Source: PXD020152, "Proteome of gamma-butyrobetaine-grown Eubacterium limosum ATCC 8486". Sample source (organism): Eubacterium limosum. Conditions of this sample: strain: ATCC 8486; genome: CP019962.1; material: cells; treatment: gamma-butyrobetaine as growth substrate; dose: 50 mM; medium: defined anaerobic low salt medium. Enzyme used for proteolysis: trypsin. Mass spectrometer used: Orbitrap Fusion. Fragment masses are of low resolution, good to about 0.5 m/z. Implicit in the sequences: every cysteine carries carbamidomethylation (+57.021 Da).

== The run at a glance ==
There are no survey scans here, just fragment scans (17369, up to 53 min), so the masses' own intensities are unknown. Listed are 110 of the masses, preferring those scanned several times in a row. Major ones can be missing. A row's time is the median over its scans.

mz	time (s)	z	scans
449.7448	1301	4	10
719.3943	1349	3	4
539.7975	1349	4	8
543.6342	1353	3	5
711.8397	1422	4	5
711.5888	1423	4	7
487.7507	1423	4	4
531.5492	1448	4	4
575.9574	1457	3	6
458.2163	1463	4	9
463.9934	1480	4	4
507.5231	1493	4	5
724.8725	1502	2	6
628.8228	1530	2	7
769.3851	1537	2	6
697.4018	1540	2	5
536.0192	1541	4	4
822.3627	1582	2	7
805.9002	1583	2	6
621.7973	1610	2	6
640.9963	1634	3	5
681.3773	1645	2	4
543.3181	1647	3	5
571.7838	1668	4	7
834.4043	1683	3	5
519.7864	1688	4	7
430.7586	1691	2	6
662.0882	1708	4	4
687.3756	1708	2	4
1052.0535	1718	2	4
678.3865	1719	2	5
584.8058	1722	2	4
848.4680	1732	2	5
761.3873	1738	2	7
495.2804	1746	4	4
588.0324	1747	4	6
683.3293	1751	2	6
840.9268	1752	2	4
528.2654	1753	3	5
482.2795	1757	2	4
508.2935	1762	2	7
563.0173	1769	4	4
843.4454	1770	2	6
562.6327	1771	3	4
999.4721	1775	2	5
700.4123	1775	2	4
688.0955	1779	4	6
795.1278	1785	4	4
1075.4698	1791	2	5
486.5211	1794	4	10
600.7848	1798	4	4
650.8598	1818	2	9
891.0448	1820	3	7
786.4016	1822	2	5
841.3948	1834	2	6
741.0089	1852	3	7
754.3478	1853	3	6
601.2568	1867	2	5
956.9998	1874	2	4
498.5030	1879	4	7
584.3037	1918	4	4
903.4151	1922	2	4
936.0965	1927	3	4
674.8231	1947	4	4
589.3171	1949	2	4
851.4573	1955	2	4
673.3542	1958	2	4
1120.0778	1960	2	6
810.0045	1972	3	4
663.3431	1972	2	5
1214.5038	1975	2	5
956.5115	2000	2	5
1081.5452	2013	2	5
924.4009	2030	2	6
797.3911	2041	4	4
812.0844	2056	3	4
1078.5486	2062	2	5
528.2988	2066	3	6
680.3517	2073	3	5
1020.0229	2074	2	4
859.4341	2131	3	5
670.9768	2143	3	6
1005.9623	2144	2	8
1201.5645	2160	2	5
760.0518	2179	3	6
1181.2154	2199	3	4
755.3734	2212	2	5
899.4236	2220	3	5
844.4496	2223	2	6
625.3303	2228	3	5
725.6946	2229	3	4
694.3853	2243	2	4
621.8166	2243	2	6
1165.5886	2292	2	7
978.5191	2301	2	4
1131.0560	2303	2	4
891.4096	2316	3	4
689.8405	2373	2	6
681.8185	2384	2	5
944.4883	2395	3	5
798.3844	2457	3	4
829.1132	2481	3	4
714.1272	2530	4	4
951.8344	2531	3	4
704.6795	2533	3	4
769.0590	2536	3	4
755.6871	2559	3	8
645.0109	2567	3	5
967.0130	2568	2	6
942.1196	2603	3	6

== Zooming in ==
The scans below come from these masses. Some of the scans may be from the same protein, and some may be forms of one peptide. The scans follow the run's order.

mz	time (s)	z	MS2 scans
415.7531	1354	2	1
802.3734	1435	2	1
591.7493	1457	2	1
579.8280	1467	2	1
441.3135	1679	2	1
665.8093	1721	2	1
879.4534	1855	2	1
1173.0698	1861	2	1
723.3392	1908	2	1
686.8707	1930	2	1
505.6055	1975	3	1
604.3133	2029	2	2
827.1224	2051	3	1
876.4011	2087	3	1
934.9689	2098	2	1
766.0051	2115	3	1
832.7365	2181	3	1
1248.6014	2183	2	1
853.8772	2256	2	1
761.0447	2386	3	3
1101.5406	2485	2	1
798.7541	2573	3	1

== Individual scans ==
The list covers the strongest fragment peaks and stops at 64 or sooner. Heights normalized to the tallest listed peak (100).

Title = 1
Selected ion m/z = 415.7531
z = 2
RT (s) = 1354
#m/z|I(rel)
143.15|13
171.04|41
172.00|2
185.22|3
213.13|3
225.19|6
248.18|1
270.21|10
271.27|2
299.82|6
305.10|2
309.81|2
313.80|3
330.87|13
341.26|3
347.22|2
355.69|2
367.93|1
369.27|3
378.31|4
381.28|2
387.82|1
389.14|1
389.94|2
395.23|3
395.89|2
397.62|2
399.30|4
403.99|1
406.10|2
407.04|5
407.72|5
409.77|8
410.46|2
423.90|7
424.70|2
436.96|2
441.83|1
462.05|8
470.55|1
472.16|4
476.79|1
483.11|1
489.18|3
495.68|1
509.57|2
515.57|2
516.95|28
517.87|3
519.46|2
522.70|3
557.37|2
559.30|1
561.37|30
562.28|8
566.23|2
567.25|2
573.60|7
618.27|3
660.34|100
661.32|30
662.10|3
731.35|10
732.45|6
Top hit: VAVVDTVK 99%
Protein: FprA family A-type flavoprotein (B2M23_13885, A0AAC9QVL5)
Matched peaks: 143.15 a2, 171.04 b2, 270.21 b3, 330.87 y6^2, 347.22 y3, 369.27 b4, 462.05 y4, 561.37 y5, 562.28 y5 isotope, 660.34 y6, 661.32 y6 isotope, 731.35 y7, 732.45 y7 isotope

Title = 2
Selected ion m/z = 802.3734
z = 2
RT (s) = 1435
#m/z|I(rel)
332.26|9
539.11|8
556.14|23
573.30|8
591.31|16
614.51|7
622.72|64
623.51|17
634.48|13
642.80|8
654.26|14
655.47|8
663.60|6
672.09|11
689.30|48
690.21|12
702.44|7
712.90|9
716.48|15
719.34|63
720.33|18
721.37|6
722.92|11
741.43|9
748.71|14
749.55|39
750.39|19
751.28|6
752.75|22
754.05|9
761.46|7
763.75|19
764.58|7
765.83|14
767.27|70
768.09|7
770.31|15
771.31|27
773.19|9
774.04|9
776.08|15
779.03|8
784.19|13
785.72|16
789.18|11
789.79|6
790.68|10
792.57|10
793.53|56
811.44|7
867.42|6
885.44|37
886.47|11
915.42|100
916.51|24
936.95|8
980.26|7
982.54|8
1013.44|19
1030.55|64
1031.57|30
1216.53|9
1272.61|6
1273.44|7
Top hit: ANDSSVDPVGACVGQK 90%
Protein: Transcription termination/antitermination protein NusA (nusA, A0AAC9QXR9)
Matched peaks: 332.26 y3, 573.30 y5-18, 591.31 y5, 689.30 b7, 690.21 b7 isotope, 702.44 y7-17, 719.34 y7, 720.33 y7 isotope, 767.27 y15^2, 793.53 prec-18^2, 867.42 b9-18, 885.44 b9, 886.47 b9 isotope, 915.42 y9, 916.51 y9 isotope, 1013.44 b11, 1030.55 y10, 1031.57 y10 isotope, 1216.53 y12, 1272.61 b13

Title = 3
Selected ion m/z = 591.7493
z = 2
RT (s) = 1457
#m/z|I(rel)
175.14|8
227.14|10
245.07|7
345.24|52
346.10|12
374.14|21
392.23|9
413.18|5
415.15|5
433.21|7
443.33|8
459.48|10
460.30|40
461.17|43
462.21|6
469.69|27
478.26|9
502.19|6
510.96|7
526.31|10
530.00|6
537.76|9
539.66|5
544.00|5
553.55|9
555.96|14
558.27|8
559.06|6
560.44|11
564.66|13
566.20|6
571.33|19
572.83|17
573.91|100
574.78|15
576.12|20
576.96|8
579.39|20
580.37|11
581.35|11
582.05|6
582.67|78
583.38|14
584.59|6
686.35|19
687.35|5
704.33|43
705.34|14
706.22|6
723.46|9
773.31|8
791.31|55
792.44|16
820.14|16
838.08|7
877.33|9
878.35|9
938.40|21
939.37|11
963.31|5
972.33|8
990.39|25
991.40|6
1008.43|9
Top hit: EDFSDEDGIR 99%
Protein: ABC transporter ATP-binding protein (B2M23_19760, A0AAC9QXN5)
Matched peaks: 175.14 y1, 227.14 b2-18, 245.07 b2, 345.24 y3, 374.14 b3-18, 392.23 b3, 443.33 y4-17, 460.30 y4, 461.17 b4-18, 462.21 b4-18 isotope, 469.69 y8^2, 566.20 a5, 571.33 y5-18, 576.12 b5-18, 576.96 b5-18 isotope, 582.67 prec-18^2, 686.35 y6-18, 704.33 y6, 705.34 y6 isotope, 773.31 y7-18, 791.31 y7, 792.44 y7 isotope, 877.33 b8-18, 938.40 y8, 939.37 y8 isotope, 990.39 b9-18, 1008.43 b9

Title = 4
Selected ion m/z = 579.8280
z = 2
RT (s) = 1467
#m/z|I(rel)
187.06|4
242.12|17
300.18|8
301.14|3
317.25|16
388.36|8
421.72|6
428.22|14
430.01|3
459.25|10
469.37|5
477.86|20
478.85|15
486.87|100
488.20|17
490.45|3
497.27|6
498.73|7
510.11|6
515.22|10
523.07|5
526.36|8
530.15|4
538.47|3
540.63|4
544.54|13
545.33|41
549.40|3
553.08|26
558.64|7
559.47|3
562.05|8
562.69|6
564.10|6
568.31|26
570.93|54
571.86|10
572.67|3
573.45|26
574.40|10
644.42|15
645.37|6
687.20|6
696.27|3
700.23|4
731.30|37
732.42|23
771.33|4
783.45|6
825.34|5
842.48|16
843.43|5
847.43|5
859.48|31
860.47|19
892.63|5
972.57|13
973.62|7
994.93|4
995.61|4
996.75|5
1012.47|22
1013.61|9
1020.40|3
Top hit: SVIQSANAAGIK 99%
Protein: fructose-bisphosphate aldolase (PTZ04_04910, A0ABT5UKZ8)
Matched peaks: 187.06 b2, 242.12 y2-18, 300.18 b3, 317.25 y3, 388.36 y4, 428.22 b4, 459.25 y5, 477.86 y10-18^2, 486.87 y10^2, 497.27 b5-18, 515.22 b5, 568.31 b6-18, 570.93 prec-18^2, 573.45 y6, 574.40 y6 isotope, 644.42 y7, 645.37 y7 isotope, 731.30 y8, 771.33 b8, 825.34 b9-17, 842.48 b9, 843.43 b9 isotope, 859.48 y9, 860.47 y9 isotope, 972.57 y10, 973.62 y10 isotope, 995.61 b11-17, 1012.47 b11, 1013.61 b11 isotope

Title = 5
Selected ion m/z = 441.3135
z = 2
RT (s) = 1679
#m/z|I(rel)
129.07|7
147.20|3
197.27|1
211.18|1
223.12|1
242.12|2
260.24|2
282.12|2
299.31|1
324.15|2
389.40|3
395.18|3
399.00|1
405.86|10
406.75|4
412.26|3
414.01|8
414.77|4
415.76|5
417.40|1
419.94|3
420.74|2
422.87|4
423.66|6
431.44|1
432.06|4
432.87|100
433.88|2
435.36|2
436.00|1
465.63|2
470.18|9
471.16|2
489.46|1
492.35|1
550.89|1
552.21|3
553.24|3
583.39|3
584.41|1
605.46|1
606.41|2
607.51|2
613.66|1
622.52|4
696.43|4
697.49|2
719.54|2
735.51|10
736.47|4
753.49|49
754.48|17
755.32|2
Top hit: KGILPILK 99%
Protein: fructose-bisphosphate aldolase (PTZ04_04910, A0ABT5UKZ8)
Matched peaks: 129.07 y1-18, 147.20 y1, 242.12 y2-18, 260.24 y2, 395.18 b4-17, 412.26 b4, 470.18 y4, 471.16 y4 isotope, 583.39 y5, 584.41 y5 isotope, 622.52 b6, 696.43 y6, 697.49 y6 isotope, 735.51 b7, 753.49 y7, 754.48 y7 isotope

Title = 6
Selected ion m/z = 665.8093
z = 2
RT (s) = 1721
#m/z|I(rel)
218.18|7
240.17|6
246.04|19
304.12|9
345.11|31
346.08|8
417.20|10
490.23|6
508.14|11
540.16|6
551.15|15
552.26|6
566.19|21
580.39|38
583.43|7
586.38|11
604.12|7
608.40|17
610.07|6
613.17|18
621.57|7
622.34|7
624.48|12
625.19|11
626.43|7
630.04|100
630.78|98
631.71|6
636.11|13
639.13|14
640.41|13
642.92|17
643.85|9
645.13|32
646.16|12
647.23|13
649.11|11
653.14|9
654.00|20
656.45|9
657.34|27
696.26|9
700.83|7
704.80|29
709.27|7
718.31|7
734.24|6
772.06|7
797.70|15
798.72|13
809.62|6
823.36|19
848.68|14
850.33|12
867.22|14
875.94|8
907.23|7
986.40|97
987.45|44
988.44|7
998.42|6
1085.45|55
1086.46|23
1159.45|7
Top hit: NMVYNEYLER 99%
Protein: Transcription termination/antitermination protein NusA (nusA, A0AAC9QXR9)
Matched peaks: 218.18 a2, 246.04 b2, 304.12 y2, 345.11 b3, 417.20 y3, 490.23 b4-18, 508.14 b4, 580.39 y4, 604.12 b5-18, 709.27 y5, 734.24 b6-17, 823.36 y6, 986.40 y7, 987.45 y7 isotope, 1085.45 y8, 1086.46 y8 isotope

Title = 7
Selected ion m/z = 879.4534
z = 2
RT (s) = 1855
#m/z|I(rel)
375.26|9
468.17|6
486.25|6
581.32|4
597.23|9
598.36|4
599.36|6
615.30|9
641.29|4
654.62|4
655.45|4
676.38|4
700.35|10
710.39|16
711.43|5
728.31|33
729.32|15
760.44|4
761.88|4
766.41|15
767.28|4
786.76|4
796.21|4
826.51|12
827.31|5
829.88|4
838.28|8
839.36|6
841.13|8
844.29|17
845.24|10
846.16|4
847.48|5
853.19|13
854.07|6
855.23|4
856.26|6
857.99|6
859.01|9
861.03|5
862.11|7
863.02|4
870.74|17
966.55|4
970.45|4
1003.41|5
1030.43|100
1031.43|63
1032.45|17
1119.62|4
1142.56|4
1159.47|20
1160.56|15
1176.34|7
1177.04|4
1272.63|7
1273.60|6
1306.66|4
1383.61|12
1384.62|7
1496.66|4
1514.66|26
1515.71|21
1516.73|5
Top hit: ILSGDLEPSSGDVIMPK 90%
Protein: ABC transporter ATP-binding protein (B2M23_19760, A0AAC9QXN5)
Matched peaks: 375.26 y3, 468.17 b5-18, 486.25 b5, 581.32 b6-18, 599.36 b6, 700.35 a7, 710.39 b7-18, 711.43 b7-18 isotope, 728.31 b7, 729.32 b7 isotope, 766.41 y15^2, 1030.43 y10, 1031.43 y10 isotope, 1142.56 y11-17, 1159.47 y11, 1160.56 y11 isotope, 1272.63 y12, 1273.60 y12 isotope, 1383.61 b14, 1384.62 b14 isotope, 1496.66 b15-18, 1514.66 b15, 1515.71 b15 isotope

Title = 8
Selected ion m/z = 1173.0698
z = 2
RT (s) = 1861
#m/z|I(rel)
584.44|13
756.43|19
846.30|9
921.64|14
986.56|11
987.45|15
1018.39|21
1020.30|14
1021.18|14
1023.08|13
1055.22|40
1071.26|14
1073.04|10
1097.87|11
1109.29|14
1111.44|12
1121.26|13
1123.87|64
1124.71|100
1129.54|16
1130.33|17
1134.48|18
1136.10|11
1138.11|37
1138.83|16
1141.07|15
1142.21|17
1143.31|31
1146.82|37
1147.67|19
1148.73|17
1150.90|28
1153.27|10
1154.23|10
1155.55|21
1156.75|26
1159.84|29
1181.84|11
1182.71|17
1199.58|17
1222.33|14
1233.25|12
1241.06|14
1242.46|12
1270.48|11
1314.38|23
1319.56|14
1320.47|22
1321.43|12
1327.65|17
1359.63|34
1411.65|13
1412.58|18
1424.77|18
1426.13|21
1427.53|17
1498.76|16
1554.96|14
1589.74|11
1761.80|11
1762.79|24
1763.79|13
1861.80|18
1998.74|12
Top hit: AKADVVGDMVNVQGLADAEDEAK 90%
Protein: FprA family A-type flavoprotein (B2M23_13885, A0AAC9QVL5)
Matched peaks: 584.44 b6, 756.43 b8, 986.56 b10, 1018.39 y10, 1129.54 y11-17, 1199.58 b12, 1327.65 b13, 1359.63 y13, 1589.74 y15, 1761.80 y17

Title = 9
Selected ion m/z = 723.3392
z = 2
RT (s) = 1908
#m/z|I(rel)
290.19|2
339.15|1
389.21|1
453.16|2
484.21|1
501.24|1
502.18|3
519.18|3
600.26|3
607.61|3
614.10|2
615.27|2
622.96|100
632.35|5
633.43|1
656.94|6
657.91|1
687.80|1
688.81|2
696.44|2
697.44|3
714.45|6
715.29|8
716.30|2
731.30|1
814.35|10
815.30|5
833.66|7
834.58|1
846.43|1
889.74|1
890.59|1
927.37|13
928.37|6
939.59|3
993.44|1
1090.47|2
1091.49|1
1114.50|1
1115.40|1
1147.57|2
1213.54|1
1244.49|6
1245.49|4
Top hit: SNPGYIVDFYDR 99%
Protein: FprA family A-type flavoprotein (B2M23_13885, A0AAC9QVL5)
Matched peaks: 453.16 y3, 502.18 b5-17, 519.18 b5, 600.26 y4, 615.27 b6-17, 622.96 y10^2, 632.35 b6, 633.43 b6 isotope, 715.29 y5, 716.30 y5 isotope, 731.30 b7, 814.35 y6, 815.30 y6 isotope, 927.37 y7, 928.37 y7 isotope, 993.44 b9, 1090.47 y8, 1091.49 y8 isotope, 1244.49 y10, 1245.49 y10 isotope

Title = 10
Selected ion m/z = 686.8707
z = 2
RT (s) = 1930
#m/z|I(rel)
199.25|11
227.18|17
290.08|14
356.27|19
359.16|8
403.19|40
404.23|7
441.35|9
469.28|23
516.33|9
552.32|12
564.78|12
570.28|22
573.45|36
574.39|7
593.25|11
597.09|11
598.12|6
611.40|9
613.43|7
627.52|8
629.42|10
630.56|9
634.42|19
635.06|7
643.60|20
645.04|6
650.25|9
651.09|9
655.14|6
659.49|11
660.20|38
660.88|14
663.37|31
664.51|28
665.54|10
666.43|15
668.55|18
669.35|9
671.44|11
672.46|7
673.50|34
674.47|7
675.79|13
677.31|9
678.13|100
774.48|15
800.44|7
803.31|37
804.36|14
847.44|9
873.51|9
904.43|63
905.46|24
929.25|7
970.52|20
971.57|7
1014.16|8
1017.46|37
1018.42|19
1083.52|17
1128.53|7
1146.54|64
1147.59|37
Top hit: IIELTDDGIIDR 99%
Protein: ABC transporter ATP-binding protein (B2M23_19760, A0AAC9QXN5)
Matched peaks: 199.25 a2, 227.18 b2, 290.08 y2, 356.27 b3, 403.19 y3, 404.23 y3 isotope, 441.35 a4, 469.28 b4, 516.33 y4, 552.32 b5-18, 570.28 b5, 573.45 y5, 574.39 y5 isotope, 678.13 prec-18^2, 800.44 b7, 803.31 y7, 804.36 y7 isotope, 904.43 y8, 905.46 y8 isotope, 970.52 b9, 971.57 b9 isotope, 1017.46 y9, 1018.42 y9 isotope, 1083.52 b10, 1128.53 y10-18, 1146.54 y10, 1147.59 y10 isotope

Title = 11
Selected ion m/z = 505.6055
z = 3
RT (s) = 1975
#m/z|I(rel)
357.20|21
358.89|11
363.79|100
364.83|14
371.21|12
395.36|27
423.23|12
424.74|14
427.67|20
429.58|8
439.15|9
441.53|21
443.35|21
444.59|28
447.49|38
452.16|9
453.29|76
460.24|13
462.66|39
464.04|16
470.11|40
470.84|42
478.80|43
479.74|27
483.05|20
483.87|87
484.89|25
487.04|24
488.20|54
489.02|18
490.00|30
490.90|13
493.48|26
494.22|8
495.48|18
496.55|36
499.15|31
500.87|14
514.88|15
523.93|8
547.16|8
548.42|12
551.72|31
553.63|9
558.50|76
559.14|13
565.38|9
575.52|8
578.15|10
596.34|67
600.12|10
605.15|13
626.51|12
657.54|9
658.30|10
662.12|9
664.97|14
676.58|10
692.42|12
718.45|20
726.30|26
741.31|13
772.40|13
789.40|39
Top hit: YTGLILGAPAYYGR 99%
Protein: FprA family A-type flavoprotein (B2M23_13885, A0AAC9QVL5)
Matched peaks: 395.36 y3 or b8^2, 548.42 b5, 558.50 y4, 676.58 y13^2, 718.45 b7, 726.30 y6, 789.40 b8

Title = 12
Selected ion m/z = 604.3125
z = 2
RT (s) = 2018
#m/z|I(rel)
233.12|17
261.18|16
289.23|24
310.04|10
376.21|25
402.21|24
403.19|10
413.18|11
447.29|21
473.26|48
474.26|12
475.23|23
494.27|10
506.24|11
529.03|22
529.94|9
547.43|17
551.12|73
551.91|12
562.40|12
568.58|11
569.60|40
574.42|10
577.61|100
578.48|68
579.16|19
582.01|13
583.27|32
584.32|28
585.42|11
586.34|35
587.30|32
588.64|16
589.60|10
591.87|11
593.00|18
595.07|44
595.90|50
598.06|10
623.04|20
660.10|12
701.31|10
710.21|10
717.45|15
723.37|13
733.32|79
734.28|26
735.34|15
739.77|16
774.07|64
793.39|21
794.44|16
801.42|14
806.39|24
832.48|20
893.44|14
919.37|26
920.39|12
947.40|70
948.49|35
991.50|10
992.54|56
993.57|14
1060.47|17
Top hit: IFDVMEAINR 99%
Protein: Molybdopterin oxidoreductase (B2M23_09220, A0AAC9W353)
Matched peaks: 233.12 a2, 261.18 b2, 289.23 y2, 376.21 b3, 402.21 y3, 447.29 a4, 473.26 y4, 474.26 y4 isotope, 475.23 b4, 595.07 prec-18^2, 733.32 y6, 734.28 y6 isotope, 806.39 b7, 832.48 y7, 919.37 b8, 920.39 b8 isotope, 947.40 y8, 948.49 y8 isotope

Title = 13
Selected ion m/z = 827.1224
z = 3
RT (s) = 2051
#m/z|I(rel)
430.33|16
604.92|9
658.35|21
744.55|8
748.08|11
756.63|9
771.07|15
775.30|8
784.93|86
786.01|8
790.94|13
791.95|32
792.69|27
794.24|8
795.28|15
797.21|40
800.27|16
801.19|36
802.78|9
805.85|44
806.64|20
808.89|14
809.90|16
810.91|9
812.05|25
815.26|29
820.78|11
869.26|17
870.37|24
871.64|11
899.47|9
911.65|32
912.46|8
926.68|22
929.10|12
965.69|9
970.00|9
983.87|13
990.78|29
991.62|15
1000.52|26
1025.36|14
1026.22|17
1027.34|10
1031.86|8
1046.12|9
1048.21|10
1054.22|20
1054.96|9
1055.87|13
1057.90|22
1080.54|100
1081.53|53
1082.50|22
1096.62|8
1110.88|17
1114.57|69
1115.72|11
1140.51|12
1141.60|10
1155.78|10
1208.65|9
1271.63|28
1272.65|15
Top hit: GLAEEKDGVQLMKPIPDLDGLLK 99%
Protein: fructose-bisphosphate aldolase (PTZ04_04910, A0ABT5UKZ8)
Matched peaks: 430.33 y4, 604.92 y11^2, 658.35 y6, 790.94 y14^2, 800.27 b8, 805.85 b15^2, 869.26 y16^2, 870.37 y8, 899.47 b9, 911.65 b17^2, 926.68 y17^2, 990.78 y18^2, 1054.22 b20^2, 1054.96 y19^2, 1080.54 y10, 1081.53 y10 isotope, 1140.51 b11, 1141.60 b11 isotope, 1208.65 y11, 1271.63 b12, 1272.65 b12 isotope

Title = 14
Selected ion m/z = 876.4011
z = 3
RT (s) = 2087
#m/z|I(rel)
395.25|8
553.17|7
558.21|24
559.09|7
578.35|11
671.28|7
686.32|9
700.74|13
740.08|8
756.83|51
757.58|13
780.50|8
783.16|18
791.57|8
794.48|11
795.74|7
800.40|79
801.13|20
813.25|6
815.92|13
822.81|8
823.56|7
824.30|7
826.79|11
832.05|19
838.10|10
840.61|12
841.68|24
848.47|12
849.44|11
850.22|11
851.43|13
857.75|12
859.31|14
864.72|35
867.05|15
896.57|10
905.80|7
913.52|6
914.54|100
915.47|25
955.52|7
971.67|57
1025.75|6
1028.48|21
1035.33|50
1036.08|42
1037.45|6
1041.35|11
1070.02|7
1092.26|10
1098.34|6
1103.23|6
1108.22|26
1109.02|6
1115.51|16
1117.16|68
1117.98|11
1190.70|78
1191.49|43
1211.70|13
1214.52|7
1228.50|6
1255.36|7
Top hit: HEVLVSDFNKDDLSDINQYFND 99%
Protein: DUF3006 domain-containing protein (B2M23_17715, A0AAC9W4T8)
Matched peaks: 395.25 y3, 558.21 y4, 559.09 y4 isotope, 578.35 b5, 686.32 y5, 700.74 b12^2, 756.83 b13^2, 780.50 b7, 791.57 b14-18^2, 800.40 y6, 857.75 b15^2, 913.52 y7, 914.54 b16^2, 971.67 b17^2, 1025.75 y17^2, 1028.48 y8, 1035.33 b18^2, 1041.35 b9, 1108.22 b19-18^2, 1115.51 y9, 1117.16 b19^2, 1190.70 b20^2, 1228.50 y10

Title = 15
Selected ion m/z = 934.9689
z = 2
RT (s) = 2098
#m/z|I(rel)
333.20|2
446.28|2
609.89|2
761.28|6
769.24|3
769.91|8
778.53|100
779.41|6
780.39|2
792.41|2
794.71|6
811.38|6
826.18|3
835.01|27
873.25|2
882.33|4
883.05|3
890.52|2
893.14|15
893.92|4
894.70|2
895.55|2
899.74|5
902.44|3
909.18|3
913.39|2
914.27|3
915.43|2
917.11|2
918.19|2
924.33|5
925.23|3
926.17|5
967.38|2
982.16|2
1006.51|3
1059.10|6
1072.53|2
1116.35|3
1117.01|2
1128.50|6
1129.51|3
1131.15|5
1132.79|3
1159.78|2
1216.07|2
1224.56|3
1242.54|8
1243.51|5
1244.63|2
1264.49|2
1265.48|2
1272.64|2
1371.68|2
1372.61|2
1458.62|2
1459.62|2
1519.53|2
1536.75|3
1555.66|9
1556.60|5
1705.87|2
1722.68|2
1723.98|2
Top hit: LSLPSENGFYSDIIADK 99%
Protein: fructose-bisphosphate aldolase (PTZ04_04910, A0ABT5UKZ8)
Matched peaks: 333.20 y3, 446.28 y4, 761.28 y7, 778.53 y14^2, 835.01 y15^2, 924.33 y8, 925.23 y8 isotope, 1128.50 y10, 1129.51 y10 isotope, 1224.56 y11-18, 1242.54 y11, 1243.51 y11 isotope, 1458.62 y13, 1459.62 y13 isotope, 1536.75 b14, 1555.66 y14, 1556.60 y14 isotope, 1722.68 b16

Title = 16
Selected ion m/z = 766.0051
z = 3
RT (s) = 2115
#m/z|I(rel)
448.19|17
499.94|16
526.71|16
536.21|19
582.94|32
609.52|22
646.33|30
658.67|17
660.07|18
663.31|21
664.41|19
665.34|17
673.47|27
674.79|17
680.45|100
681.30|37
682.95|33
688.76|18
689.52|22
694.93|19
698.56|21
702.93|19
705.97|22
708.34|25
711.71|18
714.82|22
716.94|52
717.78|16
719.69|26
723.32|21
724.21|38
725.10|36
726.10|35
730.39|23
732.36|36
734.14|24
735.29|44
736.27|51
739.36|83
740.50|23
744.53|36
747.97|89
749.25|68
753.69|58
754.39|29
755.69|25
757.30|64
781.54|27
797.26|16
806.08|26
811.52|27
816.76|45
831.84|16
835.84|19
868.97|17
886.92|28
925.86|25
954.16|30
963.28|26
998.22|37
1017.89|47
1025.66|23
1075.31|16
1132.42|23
Top hit: AGELEGEFADLGGWEAESDASR 90%
Protein: ABC transporter ATP-binding protein (B2M23_19760, A0AAC9QXN5)
Matched peaks: 448.19 y4, 582.94 y11^2, 716.94 b14^2, 732.36 y14^2, 735.29 y7, 781.54 b15^2, 806.08 y15^2, 816.76 b16^2, 963.28 y18^2, 1017.89 b20^2, 1132.42 b11

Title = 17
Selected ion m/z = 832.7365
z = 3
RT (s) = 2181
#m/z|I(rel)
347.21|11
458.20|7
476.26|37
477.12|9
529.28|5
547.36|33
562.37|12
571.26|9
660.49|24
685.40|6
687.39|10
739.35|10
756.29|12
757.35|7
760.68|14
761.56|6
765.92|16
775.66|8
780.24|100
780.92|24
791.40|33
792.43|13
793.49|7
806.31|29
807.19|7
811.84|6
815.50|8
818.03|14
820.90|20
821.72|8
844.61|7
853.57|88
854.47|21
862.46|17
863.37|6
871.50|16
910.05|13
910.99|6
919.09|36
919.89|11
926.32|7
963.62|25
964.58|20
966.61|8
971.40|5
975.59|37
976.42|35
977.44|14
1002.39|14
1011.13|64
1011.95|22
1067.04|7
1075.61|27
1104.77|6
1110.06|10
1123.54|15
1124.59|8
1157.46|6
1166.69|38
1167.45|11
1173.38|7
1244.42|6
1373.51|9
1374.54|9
Top hit: ALSEGLNASQSDAEFNAMLAESIK 99%
Protein: fructose-bisphosphate aldolase (PTZ04_04910, A0ABT5UKZ8)
Matched peaks: 347.21 y3, 458.20 b5, 476.26 y4, 477.12 y4 isotope, 529.28 y5-18, 547.36 y5, 562.37 y10^2, 571.26 b6, 660.49 y6, 685.40 b7, 687.39 b14^2, 739.35 b8-17, 756.29 b8, 757.35 b8 isotope, 791.40 y7, 792.43 y7 isotope, 818.03 b16^2, 853.57 b17^2, 862.46 y8, 863.37 y8 isotope, 910.05 b18-18^2, 919.09 b18^2, 963.62 y18^2, 966.61 b19-18^2, 971.40 b10, 975.59 b19^2, 1011.13 b20^2, 1075.61 b21^2, 1110.06 b22-18^2, 1123.54 y10, 1124.59 y10 isotope, 1166.69 b23-18^2, 1173.38 b12, 1244.42 b13, 1373.51 b14, 1374.54 b14 isotope

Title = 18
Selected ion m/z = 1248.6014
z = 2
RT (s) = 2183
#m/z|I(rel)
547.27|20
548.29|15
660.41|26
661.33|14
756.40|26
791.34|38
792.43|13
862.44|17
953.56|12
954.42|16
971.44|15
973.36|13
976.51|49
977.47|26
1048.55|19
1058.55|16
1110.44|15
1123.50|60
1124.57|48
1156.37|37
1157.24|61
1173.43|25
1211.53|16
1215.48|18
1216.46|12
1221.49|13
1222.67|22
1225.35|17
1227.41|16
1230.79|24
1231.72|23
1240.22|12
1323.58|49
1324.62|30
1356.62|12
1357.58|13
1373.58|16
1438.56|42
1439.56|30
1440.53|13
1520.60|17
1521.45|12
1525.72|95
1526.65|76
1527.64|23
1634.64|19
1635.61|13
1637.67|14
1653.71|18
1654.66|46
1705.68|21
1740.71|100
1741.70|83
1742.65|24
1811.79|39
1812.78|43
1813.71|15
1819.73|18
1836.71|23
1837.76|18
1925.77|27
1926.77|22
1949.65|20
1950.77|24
Same neutral mass as scan 17, at another charge and at about the same time. Shared peaks include scan 17's b10, b12, b14, y5, y6, y7, y8 and y10.
Top hit: ALSEGLNASQSDAEFNAMLAESIK 99%
Protein: fructose-bisphosphate aldolase (PTZ04_04910, A0ABT5UKZ8)
Matched peaks: 547.27 y5, 660.41 y6, 661.33 y6 isotope, 756.40 b8, 791.34 y7, 792.43 y7 isotope, 862.44 y8, 954.42 b10-17, 971.44 b10, 976.51 y9, 977.47 y9 isotope, 1048.55 y20^2, 1058.55 b11, 1123.50 y10, 1124.57 y10 isotope, 1156.37 y22^2, 1173.43 b12, 1227.41 b13-17, 1323.58 y12, 1324.62 y12 isotope, 1356.62 b14-17, 1373.58 b14, 1438.56 y13, 1439.56 y13 isotope, 1520.60 b15, 1521.45 b15 isotope, 1525.72 y14, 1526.65 y14 isotope, 1634.64 b16, 1635.61 b16 isotope, 1653.71 y15, 1705.68 b17, 1740.71 y16, 1741.70 y16 isotope, 1811.79 y17, 1812.78 y17 isotope, 1819.73 b18-17, 1836.71 b18, 1837.76 b18 isotope, 1925.77 y18, 1926.77 y18 isotope

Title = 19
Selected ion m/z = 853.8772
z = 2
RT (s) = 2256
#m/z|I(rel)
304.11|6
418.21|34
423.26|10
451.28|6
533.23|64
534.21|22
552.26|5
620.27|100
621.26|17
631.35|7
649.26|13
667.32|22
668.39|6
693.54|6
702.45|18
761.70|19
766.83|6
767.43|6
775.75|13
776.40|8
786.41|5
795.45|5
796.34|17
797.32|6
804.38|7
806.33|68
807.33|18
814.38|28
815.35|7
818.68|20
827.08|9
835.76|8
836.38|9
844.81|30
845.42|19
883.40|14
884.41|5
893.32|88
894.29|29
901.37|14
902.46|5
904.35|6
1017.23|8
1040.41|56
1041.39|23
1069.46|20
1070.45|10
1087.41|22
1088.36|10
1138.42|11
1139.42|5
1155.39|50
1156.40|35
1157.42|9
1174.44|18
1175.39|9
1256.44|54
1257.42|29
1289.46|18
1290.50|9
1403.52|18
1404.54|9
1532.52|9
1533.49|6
Top hit: VGFFTDFSWSN(+0.98)GADR 99%
Protein: FprA family A-type flavoprotein (B2M23_13885, A0AAC9QVL5)
Matched peaks: 304.11 b3, 418.21 y4, 423.26 a4, 451.28 b4, 533.23 y5, 552.26 b5, 620.27 y6, 621.26 y6 isotope, 649.26 b6-18, 667.32 b6, 668.39 b6 isotope, 702.45 y12^2, 775.75 y13^2, 786.41 a7, 795.45 y14-18^2, 796.34 b7-18, 804.38 y14^2, 806.33 y7, 807.33 y7 isotope, 814.38 b7, 815.35 b7 isotope, 844.81 prec-18^2, 883.40 b8-18, 884.41 b8-18 isotope, 893.32 y8, 894.29 y8 isotope, 901.37 b8, 902.46 b8 isotope, 1040.41 y9, 1041.39 y9 isotope, 1069.46 b9-18, 1070.45 b9-18 isotope, 1087.41 b9, 1088.36 b9 isotope, 1138.42 y10-17, 1139.42 y10-17 isotope, 1155.39 y10, 1156.40 y10 isotope, 1174.44 b10, 1175.39 b10 isotope, 1256.44 y11, 1257.42 y11 isotope, 1289.46 b11, 1290.50 b11 isotope, 1403.52 y12, 1404.54 y12 isotope, 1532.52 b14, 1533.49 b14 isotope

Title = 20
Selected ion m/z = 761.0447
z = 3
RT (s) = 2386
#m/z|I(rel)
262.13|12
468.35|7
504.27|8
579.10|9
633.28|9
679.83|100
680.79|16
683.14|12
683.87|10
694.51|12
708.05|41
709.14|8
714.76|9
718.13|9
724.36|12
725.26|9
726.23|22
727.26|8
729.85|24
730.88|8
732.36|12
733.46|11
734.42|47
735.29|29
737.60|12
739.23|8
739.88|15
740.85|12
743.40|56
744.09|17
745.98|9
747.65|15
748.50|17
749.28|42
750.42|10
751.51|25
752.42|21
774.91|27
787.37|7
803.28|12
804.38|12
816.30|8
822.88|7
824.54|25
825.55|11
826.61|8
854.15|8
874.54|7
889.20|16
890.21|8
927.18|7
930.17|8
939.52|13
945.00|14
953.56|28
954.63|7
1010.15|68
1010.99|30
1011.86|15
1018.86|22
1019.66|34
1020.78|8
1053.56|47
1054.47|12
Top hit: unassigned

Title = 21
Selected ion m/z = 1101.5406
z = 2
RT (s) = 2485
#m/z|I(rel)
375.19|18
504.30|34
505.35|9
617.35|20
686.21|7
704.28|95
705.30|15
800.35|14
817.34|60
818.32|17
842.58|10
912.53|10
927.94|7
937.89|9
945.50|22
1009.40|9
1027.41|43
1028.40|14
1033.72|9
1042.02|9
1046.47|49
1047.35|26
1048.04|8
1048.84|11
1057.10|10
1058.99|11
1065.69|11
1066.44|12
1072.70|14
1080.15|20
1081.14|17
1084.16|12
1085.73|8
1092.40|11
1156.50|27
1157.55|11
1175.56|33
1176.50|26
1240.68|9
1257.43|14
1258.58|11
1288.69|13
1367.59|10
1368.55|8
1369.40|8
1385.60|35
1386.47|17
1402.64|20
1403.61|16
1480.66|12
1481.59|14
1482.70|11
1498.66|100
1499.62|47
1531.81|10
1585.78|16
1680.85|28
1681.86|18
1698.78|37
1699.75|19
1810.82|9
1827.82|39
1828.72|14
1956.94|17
Top hit: DIVEDVENLETQISLEEAR 99%
Protein: Transcription termination/antitermination protein NusA (nusA, A0AAC9QXR9)
Matched peaks: 375.19 y3, 504.30 y4, 505.35 y4 isotope, 617.35 y5, 686.21 y6-18, 704.28 y6, 705.30 y6 isotope, 800.35 b7, 817.34 y7, 818.32 y7 isotope, 937.89 y16^2, 945.50 y8, 1009.40 b9-18, 1027.41 b9, 1028.40 b9 isotope, 1046.47 y9, 1047.35 y9 isotope, 1092.40 prec-18^2, 1156.50 b10, 1175.56 y10, 1176.50 y10 isotope, 1257.43 b11, 1258.58 b11 isotope, 1288.69 y11, 1367.59 b12-18, 1385.60 b12, 1386.47 b12 isotope, 1402.64 y12, 1403.61 y12 isotope, 1480.66 b13-18, 1481.59 b13-17, 1482.70 b13-17 isotope, 1498.66 b13, 1499.62 b13 isotope, 1531.81 y13, 1585.78 b14, 1680.85 b15-18, 1681.86 b15-18 isotope, 1698.78 b15, 1699.75 b15 isotope, 1810.82 b16-17, 1827.82 b16, 1828.72 b16 isotope, 1956.94 b17

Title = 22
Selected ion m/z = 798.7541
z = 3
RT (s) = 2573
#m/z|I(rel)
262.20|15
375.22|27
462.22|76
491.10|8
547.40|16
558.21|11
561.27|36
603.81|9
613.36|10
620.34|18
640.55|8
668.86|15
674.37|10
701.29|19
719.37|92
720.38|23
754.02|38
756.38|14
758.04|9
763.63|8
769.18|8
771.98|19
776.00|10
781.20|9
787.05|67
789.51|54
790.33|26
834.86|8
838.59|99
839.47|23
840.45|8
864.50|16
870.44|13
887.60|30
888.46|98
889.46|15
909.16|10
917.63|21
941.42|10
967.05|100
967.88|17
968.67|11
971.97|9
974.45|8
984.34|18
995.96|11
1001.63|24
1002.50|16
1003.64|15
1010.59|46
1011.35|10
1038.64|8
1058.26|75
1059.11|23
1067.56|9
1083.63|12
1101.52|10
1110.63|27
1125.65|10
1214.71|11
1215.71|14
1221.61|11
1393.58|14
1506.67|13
Top hit: LFETEVPEIYDGIVDIVSISR 99%
Protein: Transcription termination/antitermination protein NusA (nusA, A0AAC9QXR9)
Matched peaks: 262.20 y2, 375.22 y3, 462.22 y4, 491.10 b4, 561.27 y5, 620.34 b5, 668.86 y12^2 or b11^2, 674.37 y6, 701.29 b6-18, 719.37 b6, 720.38 b6 isotope, 754.02 b13^2, 789.51 y7, 790.33 y7 isotope, 838.59 y15^2, 870.44 y8-18, 888.46 y8, 889.46 y8 isotope, 917.63 b16^2, 967.05 b17^2, 1001.63 y9, 1002.50 y9 isotope, 1010.59 b18^2, 1058.26 b19-18^2 or b9, 1101.52 b20-18^2, 1110.63 b20^2, 1221.61 b10, 1393.58 b12, 1506.67 b13

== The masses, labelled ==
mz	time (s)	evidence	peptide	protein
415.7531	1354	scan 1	VAVVDTVK	FprA family A-type flavoprotein (A0AAC9QVL5)
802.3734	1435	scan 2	ANDSSVDPVGACVGQK	nusA
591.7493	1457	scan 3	EDFSDEDGIR	ABC transporter ATP-binding protein (A0AAC9QXN5)
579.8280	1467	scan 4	SVIQSANAAGIK	fructose-bisphosphate aldolase (A0ABT5UKZ8)
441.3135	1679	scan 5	KGILPILK	fructose-bisphosphate aldolase (A0ABT5UKZ8)
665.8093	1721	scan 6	NMVYNEYLER	nusA
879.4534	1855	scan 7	ILSGDLEPSSGDVIMPK	ABC transporter ATP-binding protein (A0AAC9QXN5)
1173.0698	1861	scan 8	AKADVVGDMVNVQGLADAEDEAK	FprA family A-type flavoprotein (A0AAC9QVL5)
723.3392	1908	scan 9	SNPGYIVDFYDR	FprA family A-type flavoprotein (A0AAC9QVL5)
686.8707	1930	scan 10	IIELTDDGIIDR	ABC transporter ATP-binding protein (A0AAC9QXN5)
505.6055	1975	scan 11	YTGLILGAPAYYGR	FprA family A-type flavoprotein (A0AAC9QVL5)
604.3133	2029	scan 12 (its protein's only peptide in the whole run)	IFDVMEAINR	Molybdopterin oxidoreductase (A0AAC9W353) (rests on one peptide)
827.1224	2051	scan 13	GLAEEKDGVQLMKPIPDLDGLLK	fructose-bisphosphate aldolase (A0ABT5UKZ8)
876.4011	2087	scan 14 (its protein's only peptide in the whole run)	HEVLVSDFNKDDLSDINQYFND	DUF3006 domain-containing protein (A0AAC9W4T8) (rests on one peptide)
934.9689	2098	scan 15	LSLPSENGFYSDIIADK	fructose-bisphosphate aldolase (A0ABT5UKZ8)
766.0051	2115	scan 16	AGELEGEFADLGGWEAESDASR	ABC transporter ATP-binding protein (A0AAC9QXN5)
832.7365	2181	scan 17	ALSEGLNASQSDAEFNAMLAESIK	fructose-bisphosphate aldolase (A0ABT5UKZ8)
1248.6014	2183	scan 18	ALSEGLNASQSDAEFNAMLAESIK	fructose-bisphosphate aldolase (A0ABT5UKZ8)
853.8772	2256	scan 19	VGFFTDFSWSN(+0.98)GADR	FprA family A-type flavoprotein (A0AAC9QVL5)
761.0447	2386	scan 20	unknown	-
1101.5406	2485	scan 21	DIVEDVENLETQISLEEAR	nusA
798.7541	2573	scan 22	LFETEVPEIYDGIVDIVSISR	nusA

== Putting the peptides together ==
- Scans 1, 8, 9, 11 and 19: 5 peptides of FprA family A-type flavoprotein (B2M23_13885, A0AAC9QVL5). These scans cover residues 46-53, 231-242, 302-315, 337-351 and 360-382 of its 395 residues.
- Scans 2, 6, 21 and 22: 4 peptides of Transcription termination/antitermination protein NusA (nusA, A0AAC9QXR9). These scans cover residues 63-81, 124-133, 207-227 and 239-254 of its 411 residues.
- Scans 3, 7, 10 and 16: 4 peptides of ABC transporter ATP-binding protein (B2M23_19760, A0AAC9QXN5). These scans cover residues 46-62, 106-137 and 505-516 of its 532 residues.
- Scans 4, 5, 13, 15, 17 and 18: 5 peptides of fructose-bisphosphate aldolase (PTZ04_04910, A0ABT5UKZ8). These scans cover residues 95-102, 106-128, 142-153, 214-230 and 264-287 of its 295 residues.